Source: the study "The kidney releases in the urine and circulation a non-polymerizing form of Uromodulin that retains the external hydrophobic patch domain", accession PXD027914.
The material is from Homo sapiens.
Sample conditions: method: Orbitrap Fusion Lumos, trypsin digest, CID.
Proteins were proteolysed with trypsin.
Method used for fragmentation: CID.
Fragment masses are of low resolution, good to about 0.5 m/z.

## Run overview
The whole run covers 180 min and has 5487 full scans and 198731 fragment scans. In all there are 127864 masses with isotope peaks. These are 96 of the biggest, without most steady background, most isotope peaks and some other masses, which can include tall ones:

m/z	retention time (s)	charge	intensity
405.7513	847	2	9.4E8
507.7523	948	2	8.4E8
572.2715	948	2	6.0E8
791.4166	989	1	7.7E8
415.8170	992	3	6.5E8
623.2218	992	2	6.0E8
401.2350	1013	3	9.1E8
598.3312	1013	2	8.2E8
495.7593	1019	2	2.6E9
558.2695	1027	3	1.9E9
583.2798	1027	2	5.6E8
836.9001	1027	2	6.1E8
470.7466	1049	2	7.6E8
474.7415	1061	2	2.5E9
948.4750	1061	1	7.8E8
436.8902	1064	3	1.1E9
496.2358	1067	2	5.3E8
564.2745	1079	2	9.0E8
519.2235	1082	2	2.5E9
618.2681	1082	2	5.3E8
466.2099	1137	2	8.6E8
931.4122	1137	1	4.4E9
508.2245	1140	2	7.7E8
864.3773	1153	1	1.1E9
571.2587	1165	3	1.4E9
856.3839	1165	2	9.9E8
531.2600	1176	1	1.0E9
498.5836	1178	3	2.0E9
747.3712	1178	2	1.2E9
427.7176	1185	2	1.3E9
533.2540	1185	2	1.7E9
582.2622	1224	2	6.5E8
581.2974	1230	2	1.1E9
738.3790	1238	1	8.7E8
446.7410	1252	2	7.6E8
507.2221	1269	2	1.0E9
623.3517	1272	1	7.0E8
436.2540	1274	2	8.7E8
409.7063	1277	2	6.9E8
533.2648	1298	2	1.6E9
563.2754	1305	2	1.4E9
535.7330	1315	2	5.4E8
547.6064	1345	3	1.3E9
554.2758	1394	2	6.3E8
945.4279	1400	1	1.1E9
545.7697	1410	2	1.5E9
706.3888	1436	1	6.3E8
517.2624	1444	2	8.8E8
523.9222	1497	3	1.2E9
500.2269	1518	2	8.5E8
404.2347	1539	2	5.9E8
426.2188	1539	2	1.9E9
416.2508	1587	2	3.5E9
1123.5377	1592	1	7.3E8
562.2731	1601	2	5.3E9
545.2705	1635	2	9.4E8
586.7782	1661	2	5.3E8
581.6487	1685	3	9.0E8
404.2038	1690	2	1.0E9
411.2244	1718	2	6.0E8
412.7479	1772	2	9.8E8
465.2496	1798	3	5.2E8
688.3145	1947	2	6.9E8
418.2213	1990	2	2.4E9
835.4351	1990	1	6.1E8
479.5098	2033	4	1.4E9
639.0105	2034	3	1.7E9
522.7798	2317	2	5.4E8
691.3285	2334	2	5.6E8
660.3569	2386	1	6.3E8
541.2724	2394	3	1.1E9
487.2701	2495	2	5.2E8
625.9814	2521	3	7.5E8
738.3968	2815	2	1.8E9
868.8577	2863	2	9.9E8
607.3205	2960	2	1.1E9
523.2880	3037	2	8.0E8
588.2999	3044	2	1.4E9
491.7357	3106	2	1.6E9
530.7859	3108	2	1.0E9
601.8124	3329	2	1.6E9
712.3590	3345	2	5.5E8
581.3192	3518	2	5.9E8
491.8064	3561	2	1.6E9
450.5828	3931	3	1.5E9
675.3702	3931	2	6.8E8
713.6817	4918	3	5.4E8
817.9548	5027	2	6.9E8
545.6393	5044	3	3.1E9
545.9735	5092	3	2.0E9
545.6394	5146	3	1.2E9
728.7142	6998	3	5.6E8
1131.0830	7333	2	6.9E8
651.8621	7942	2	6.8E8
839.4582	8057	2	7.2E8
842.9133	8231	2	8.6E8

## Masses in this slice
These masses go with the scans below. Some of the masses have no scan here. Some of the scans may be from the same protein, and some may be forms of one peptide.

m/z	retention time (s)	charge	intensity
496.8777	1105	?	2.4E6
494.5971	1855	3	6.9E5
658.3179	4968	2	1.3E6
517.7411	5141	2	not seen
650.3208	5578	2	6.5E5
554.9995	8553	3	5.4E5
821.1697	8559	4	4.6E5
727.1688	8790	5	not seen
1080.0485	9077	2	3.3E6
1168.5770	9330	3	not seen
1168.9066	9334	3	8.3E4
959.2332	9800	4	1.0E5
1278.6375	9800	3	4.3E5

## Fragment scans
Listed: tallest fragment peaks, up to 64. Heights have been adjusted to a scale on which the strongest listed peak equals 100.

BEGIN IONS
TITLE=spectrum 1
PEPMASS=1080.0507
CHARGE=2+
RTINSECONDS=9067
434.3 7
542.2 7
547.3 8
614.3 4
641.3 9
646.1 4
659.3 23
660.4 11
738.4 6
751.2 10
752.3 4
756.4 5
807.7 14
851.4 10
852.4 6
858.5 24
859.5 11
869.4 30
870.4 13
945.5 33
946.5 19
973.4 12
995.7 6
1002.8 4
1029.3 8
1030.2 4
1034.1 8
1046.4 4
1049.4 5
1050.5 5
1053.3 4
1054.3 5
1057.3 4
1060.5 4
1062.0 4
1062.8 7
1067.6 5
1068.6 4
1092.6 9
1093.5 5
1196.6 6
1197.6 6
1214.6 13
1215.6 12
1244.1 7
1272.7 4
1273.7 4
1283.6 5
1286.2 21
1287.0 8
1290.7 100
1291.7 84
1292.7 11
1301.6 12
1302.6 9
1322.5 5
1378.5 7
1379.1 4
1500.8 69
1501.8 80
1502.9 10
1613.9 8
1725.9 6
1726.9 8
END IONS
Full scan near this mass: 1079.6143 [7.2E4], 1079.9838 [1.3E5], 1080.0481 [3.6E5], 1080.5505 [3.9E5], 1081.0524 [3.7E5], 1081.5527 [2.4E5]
Explained peaks: 434.3 = y4, 547.3 = y5, 660.4 = y6, 858.5 = y8, 945.5 = y9, 1092.6 = y10, 1290.7 = y12, 646.1 = y12 2+, 1500.8 = y14, 751.2 = y14 2+, 1613.9 = y15, 807.7 = y15 2+, 973.4 = y18 2+, 659.3 = b6, 756.4 = b7, 869.4 = b8, 1067.6 = b10, 1214.6 = b11, 1301.6 = b12, 1725.9 = b16, 1272.7 = y12-H2O, 641.3 = b6-H2O, 738.4 = b7-H2O, 851.4 = b8-H2O, 1196.6 = b11-H2O, 1283.6 = b12-H2O, 859.5 = y8 iso1, 870.4 = b8 iso1, 946.5 = y9 iso1, 1093.5 = y10 iso1, 1215.6 = b11 iso1, 1291.7 = y12 iso1, 1302.6 = b12 iso1, 1501.8 = y14 iso1
Possible peptides:
1) N(deam)VSEDLPLPTFSPTLLGDSR (80%)
Source protein: Cholesteryl ester transfer protein (CETP, P11597), if the peptide is right

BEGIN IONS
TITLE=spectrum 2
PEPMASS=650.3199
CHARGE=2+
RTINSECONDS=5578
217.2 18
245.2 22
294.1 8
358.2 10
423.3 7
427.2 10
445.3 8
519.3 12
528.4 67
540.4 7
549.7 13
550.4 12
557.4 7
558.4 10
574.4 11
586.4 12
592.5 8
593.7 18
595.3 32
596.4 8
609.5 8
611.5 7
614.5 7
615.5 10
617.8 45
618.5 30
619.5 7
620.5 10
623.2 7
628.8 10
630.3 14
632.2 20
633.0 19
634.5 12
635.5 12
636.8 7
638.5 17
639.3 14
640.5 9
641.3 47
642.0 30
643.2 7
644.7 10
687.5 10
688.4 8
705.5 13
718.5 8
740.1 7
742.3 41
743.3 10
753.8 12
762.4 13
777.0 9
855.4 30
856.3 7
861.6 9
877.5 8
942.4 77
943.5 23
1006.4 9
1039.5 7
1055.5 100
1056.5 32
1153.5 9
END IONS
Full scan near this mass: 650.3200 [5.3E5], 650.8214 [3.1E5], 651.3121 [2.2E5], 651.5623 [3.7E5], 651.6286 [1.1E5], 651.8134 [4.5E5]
Explained peaks: 294.1 = y2, 423.3 = y3, 595.3 = y5, 742.3 = y6, 855.4 = y7, 942.4 = y8, 1055.5 = y9, 528.4 = y9 2+, 245.2 = b2, 358.2 = b3, 445.3 = b4, 558.4 = b5, 705.5 = b6, 762.4 = b7, 877.5 = b8, 1006.4 = b9, 1153.5 = b10, 427.2 = b4-H2O, 540.4 = b5-H2O, 217.2 = a2, 641.3 = p-H2O 2+, 596.4 = y5 iso1, 743.3 = y6 iso1, 856.3 = y7 iso1, 943.5 = y8 iso1, 1056.5 = y9 iso1
Possible peptides:
1) LMLSLM(ox)GDEFK (99%)
Source protein: Cholesteryl ester transfer protein (CETP, P11597)

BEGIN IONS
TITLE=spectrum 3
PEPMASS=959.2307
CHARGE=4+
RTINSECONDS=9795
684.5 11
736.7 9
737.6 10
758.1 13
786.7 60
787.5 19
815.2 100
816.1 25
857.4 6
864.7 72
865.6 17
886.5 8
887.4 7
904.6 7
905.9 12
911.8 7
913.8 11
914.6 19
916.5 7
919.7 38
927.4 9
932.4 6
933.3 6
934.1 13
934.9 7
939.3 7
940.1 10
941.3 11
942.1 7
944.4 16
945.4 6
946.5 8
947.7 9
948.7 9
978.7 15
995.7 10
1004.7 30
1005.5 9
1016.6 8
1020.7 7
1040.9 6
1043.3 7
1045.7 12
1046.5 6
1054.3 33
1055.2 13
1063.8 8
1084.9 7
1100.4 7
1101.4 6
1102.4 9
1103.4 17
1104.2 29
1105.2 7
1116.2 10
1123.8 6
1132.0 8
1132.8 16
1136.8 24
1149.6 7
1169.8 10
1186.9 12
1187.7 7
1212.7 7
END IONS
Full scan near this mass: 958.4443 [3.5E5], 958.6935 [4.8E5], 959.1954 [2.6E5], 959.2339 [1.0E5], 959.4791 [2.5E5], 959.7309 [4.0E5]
Explained peaks: 684.5 = y12 2+, 758.1 = y13 2+, 786.7 = y14 2+, 815.2 = y15 2+, 864.7 = y16 2+, 913.8 = y17 2+, 978.7 = y18 2+, 1116.2 = y20 2+, 904.6 = b8, 1004.7 = b17 2+, 1054.3 = b18 2+, 1132.0 = b20 2+, 886.5 = b8-H2O
Possible peptides:
1) AVLETWGFNTNQEIFQEVVGGFPSQAQVTVHC(cam)LK (90%)
Source protein: Cholesteryl ester transfer protein (CETP, P11597)

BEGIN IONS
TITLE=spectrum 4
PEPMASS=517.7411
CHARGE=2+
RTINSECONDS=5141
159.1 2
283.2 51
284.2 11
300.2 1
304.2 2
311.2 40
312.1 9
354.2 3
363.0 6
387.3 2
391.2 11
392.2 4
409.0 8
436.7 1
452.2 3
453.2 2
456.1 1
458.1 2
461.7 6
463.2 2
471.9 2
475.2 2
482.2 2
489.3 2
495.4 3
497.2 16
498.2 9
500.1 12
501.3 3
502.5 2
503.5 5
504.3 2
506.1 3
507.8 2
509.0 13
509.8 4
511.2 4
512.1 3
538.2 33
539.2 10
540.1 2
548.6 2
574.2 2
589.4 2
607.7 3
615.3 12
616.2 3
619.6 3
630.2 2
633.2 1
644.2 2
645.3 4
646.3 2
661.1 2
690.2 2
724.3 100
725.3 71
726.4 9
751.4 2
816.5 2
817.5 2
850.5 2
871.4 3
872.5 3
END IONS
Explained peaks: 304.2 = y2, 391.2 = y3, 538.2 = y4, 724.3 = y5, 871.4 = y6, 311.2 = b2, 497.2 = b3, 644.2 = b4, 283.2 = a2, 509.0 = p-H2O 2+, 159.1 = immonium W, 392.2 = y3 iso1, 539.2 = y4 iso1
Possible peptides:
1) YFWFSER (95%)
Source protein: Cholesteryl ester transfer protein (CETP, P11597)

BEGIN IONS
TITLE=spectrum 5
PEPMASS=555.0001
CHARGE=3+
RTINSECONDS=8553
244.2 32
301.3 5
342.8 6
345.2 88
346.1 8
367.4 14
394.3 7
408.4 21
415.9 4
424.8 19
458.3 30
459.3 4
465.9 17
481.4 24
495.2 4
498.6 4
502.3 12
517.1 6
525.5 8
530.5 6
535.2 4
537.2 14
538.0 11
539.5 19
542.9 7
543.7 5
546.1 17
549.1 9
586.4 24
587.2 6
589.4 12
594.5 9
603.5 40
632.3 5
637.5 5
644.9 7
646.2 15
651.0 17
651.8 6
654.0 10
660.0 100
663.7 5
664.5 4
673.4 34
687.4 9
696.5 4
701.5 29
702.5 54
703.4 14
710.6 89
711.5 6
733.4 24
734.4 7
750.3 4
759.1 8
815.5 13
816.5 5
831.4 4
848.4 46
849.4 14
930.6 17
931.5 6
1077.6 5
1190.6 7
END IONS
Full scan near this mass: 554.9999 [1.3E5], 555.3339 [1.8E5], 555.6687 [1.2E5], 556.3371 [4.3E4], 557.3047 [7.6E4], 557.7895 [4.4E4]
Explained peaks: 244.2 = y2, 345.2 = y3, 458.3 = y4, 586.4 = y5, 733.4 = y6, 367.4 = y6 2+, 848.4 = y7, 424.8 = y7 2+, 481.4 = y8 2+, 502.3 = b4, 589.4 = b5, 702.5 = b6, 815.5 = b7, 408.4 = b7 2+, 930.6 = b8, 465.9 = b8 2+, 1077.6 = b9, 539.5 = b9 2+, 603.5 = b10 2+, 660.0 = b11 2+, 710.6 = b12 2+, 831.4 = y7-NH3, 594.5 = b10-H2O 2+, 651.0 = b11-H2O 2+, 701.5 = b12-H2O 2+, 759.1 = b13 2+ or y13-H2O 2+, 549.1 = p-H2O 3+, 459.3 = y4 iso1, 587.2 = y5 iso1, 703.4 = b6 iso1, 734.4 = y6 iso1, 816.5 = b7 iso1, 849.4 = y7 iso1, 931.5 = b8 iso1
Possible peptides:
1) KLFLSLLDFQITPK (99%)
Source protein: Cholesteryl ester transfer protein (CETP, P11597)

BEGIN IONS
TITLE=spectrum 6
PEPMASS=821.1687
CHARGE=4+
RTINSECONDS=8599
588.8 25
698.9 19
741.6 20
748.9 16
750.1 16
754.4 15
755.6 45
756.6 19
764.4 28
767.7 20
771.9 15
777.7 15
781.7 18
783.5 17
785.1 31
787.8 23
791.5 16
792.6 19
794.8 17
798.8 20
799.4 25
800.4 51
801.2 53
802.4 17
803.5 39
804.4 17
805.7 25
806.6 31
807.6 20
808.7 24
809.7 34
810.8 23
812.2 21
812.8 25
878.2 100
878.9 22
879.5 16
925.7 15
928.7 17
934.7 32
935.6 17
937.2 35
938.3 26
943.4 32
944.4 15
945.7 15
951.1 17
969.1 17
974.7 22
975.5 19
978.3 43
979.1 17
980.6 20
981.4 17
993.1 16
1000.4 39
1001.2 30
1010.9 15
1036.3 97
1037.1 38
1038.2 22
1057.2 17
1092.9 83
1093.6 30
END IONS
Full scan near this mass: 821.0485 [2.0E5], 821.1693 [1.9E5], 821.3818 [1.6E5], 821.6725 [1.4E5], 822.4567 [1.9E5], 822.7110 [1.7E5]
Explained peaks: 878.2 = y16 2+, 934.7 = y17 2+, 978.3 = y18 2+, 943.4 = b10, 764.4 = b16 2+, 1000.4 = y8 or b11, 944.4 = b10 iso1
Possible peptides:
1) AASILSDGDIGVDISLTGDPVITASYLESHHK (90%)
Source protein: Cholesteryl ester transfer protein (CETP, P11597)

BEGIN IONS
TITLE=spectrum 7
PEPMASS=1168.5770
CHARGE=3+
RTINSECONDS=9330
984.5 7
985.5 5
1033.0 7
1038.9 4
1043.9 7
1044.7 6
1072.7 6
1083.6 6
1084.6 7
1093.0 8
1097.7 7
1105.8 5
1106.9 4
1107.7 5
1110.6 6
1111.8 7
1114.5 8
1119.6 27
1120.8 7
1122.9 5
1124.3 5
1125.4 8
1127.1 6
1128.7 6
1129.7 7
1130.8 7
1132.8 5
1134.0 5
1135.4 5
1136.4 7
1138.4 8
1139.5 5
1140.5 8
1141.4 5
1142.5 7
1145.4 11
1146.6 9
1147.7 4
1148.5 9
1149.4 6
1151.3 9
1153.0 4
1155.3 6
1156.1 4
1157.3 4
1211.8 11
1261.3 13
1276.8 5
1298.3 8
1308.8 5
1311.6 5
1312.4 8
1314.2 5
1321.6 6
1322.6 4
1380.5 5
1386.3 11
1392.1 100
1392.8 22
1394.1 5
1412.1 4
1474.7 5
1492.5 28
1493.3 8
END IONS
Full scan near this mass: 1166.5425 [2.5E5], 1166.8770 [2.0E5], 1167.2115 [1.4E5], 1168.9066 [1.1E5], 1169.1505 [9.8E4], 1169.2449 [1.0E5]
Explained peaks: 1083.6 = y10, 1129.7 = b9, 1119.6 = y20 2+ or y29 3+
Possible peptides:
1) FLFPRPDQQHSVAYTFEEDIVTTVQASYSK (60%)
Source protein: Cholesteryl ester transfer protein (CETP, P11597), if the peptide is right

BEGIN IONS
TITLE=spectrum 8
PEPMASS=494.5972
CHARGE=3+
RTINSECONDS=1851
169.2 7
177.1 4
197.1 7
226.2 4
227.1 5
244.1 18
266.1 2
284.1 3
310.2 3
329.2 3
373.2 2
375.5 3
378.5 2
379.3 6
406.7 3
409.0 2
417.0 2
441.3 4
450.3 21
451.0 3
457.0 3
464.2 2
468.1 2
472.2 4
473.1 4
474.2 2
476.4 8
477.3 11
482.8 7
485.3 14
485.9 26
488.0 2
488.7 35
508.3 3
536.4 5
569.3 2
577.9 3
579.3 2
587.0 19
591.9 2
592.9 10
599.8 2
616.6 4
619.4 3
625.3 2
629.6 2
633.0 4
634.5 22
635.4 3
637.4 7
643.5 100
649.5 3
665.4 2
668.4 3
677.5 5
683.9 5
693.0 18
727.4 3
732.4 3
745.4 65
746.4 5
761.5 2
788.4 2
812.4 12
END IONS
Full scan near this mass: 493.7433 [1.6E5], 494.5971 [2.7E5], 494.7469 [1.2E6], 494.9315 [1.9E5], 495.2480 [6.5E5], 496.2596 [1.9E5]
Explained peaks: 284.1 = y2, 508.3 = y4, 637.4 = y5, 536.4 = y9 2+, 587.0 = y10 2+, 643.5 = y11 2+, 693.0 = y12 2+, 197.1 = b2, 310.2 = b3, 569.3 = b6, 668.4 = b12 2+, 634.5 = y11-H2O 2+, 169.2 = a2, 488.7 = p-H2O 3+
Possible peptides:
1) PVITASYLESHHK (99%)
Source protein: Cholesteryl ester transfer protein (CETP, P11597)

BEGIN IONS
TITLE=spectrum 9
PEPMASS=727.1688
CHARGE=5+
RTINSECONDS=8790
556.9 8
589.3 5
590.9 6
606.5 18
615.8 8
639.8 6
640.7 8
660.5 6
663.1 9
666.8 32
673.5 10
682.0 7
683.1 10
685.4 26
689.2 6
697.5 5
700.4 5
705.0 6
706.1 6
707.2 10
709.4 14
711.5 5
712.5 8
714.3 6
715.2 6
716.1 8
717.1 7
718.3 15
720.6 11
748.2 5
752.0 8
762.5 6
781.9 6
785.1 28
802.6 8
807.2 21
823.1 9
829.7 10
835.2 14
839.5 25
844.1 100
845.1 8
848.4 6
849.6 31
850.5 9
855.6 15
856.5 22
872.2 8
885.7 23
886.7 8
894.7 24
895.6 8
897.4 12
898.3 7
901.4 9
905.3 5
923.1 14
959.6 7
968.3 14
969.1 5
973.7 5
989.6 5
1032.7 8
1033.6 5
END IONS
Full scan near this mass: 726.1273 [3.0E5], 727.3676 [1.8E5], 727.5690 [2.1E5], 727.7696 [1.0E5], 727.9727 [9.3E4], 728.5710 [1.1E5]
Explained peaks: 606.5 = y11 2+, 663.1 = y12 2+, 720.6 = y13 2+, 785.1 = y14 2+, 849.6 = y15 2+, 923.1 = y16 2+, 844.1 = b14 2+, 894.7 = b15 2+, 968.3 = b16 2+, 856.5 = b7-NH3
Possible peptides:
1) FLFPRPDQQHSVAYTFEEDIVTTVQASYSKK (90%)
Source protein: Cholesteryl ester transfer protein (CETP, P11597)

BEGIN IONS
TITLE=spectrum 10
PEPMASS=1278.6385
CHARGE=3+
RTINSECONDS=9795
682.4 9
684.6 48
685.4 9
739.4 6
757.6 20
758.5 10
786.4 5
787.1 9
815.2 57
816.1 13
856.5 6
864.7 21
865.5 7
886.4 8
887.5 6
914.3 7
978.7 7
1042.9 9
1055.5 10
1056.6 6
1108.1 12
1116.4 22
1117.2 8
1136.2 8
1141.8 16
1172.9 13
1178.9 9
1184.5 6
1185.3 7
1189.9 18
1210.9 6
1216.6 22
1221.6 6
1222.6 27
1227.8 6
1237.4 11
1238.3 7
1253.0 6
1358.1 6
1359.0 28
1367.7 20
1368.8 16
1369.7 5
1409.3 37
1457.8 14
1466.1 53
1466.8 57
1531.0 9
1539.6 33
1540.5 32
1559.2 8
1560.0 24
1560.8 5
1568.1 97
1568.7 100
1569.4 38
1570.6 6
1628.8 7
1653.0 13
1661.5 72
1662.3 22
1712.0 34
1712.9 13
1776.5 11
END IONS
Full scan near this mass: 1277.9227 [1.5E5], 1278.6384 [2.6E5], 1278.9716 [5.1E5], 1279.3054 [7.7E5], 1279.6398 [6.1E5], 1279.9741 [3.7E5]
The same neutral mass as scan 3, in a different charge state and at about the same time. Recurring here: that scan's y12 2+, y14 2+, y15 2+, y16 2+, y17 2+, y18 2+ and y20 2+.
Explained peaks: 856.5 = y7, 1055.5 = y9, 1367.7 = y12, 684.6 = y12 2+, 786.4 = y14 2+, 1628.8 = y15, 815.2 = y15 2+, 864.7 = y16 2+, 914.3 = y17 2+, 978.7 = y18 2+, 1042.9 = y19 2+, 1116.4 = y20 2+, 1172.9 = y21 2+, 1237.4 = y22 2+, 1466.1 = y26 2+, 1568.1 = y28 2+, 1184.5 = y31 3+, 682.4 = b6-H2O, 886.4 = b8-H2O, 757.6 = y6 or b7, 1539.6 = y27 2+ or b28 2+, 1056.6 = y9 iso1, 1368.8 = y12 iso1
Possible peptides:
1) AVLETWGFNTNQEIFQEVVGGFPSQAQVTVHC(cam)LK (90%)
Source protein: Cholesteryl ester transfer protein (CETP, P11597)

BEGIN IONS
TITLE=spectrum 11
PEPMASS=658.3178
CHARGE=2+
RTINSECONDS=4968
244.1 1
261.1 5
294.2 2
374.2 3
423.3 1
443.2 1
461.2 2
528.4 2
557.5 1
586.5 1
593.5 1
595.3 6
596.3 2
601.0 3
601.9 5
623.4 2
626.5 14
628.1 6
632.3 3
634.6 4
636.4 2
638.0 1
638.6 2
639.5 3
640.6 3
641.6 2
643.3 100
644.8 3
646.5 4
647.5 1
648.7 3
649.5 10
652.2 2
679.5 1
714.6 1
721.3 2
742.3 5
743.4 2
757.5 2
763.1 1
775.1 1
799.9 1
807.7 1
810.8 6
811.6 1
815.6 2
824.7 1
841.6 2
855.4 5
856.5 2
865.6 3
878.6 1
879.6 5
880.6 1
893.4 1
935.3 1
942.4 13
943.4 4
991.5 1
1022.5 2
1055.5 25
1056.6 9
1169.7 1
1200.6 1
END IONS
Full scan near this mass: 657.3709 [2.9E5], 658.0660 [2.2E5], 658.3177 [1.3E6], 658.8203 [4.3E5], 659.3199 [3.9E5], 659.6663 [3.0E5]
Compared with scan 2, this peptide measures about 16.00 Da heavier. Shared peaks include scan 2's y5, y6, y7, y8 and y9. Moved by the same mass: that scan's b2 to 261.1, b3 to 374.2, b6 to 721.3.
Explained peaks: 595.3 = y5, 742.3 = y6, 855.4 = y7, 942.4 = y8, 1055.5 = y9, 601.9 = y10 2+, 261.1 = b2, 374.2 = b3, 721.3 = b6, 649.5 = p-H2O 2+, 596.3 = y5 iso1, 743.4 = y6 iso1, 856.5 = y7 iso1, 943.4 = y8 iso1, 1056.6 = y9 iso1
Possible peptides:
1) LM(ox)LSLM(ox)GDEFK (99%)
Source protein: Cholesteryl ester transfer protein (CETP, P11597)

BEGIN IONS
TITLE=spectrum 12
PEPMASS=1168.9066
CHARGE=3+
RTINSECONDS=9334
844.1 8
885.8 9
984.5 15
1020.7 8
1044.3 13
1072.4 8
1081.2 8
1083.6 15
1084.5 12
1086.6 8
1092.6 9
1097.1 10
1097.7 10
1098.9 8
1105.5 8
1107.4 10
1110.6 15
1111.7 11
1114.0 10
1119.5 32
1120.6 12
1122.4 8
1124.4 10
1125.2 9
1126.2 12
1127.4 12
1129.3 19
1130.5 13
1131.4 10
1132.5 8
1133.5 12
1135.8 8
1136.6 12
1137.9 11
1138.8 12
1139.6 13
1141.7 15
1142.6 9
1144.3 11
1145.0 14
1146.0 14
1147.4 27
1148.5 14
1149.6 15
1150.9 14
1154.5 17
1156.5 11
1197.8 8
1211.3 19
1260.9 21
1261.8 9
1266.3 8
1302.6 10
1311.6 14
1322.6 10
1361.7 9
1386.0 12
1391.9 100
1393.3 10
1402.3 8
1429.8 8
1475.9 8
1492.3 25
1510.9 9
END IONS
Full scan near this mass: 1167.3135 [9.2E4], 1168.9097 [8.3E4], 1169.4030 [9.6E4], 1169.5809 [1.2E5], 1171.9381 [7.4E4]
Explained peaks: 984.5 = y9, 1083.6 = y10, 1311.6 = y12, 1119.5 = y20 2+, 844.1 = b14 2+, 1097.1 = b18 2+, 1154.5 = b19 2+, 1211.3 = b20 2+, 1260.9 = b21 2+, 1361.7 = b23 2+, 1510.9 = b26 2+, 1084.5 = y10 iso1
Possible peptides:
1) FLFPRPDQQHSVAYTFEEDIVTTVQASYSK selected as M+1 (45%)
2) FLFPRPDQQ(deam)HSVAYTFEEDIVTTVQASYSK (5%)
3) FLFPRPDQ(deam)QHSVAYTFEEDIVTTVQASYSK (5%)
Source protein: Cholesteryl ester transfer protein (CETP, P11597), if the peptide is right

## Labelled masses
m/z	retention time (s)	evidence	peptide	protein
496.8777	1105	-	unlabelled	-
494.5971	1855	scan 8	PVITASYLESHHK	CETP
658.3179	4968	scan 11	LM(ox)LSLM(ox)GDEFK	CETP
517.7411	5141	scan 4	YFWFSER	CETP
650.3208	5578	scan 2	LMLSLM(ox)GDEFK	CETP
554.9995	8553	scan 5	KLFLSLLDFQITPK	CETP
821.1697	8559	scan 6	AASILSDGDIGVDISLTGDPVITASYLESHHK	CETP
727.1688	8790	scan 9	FLFPRPDQQHSVAYTFEEDIVTTVQASYSKK	CETP
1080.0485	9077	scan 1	N(deam)VSEDLPLPTFSPTLLGDSR (uncertain)	CETP, if the peptide is right
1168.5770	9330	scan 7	FLFPRPDQQHSVAYTFEEDIVTTVQASYSK (uncertain)	CETP, if the peptide is right
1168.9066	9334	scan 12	FLFPRPDQQHSVAYTFEEDIVTTVQASYSK selected as M+1 (only a guess)	CETP, if the peptide is right
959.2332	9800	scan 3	AVLETWGFNTNQEIFQEVVGGFPSQAQVTVHC(cam)LK	CETP
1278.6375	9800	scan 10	AVLETWGFNTNQEIFQEVVGGFPSQAQVTVHC(cam)LK	CETP

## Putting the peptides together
- Scans 2, 3, 4, 5, 6, 8, 9, 10 and 11: 7 peptides of Cholesteryl ester transfer protein (CETP, P11597). These scans cover residues 219-250, 279-285, 300-344 and 365-409 of its 493 residues. Scans 1, 7 and 12 may belong here too.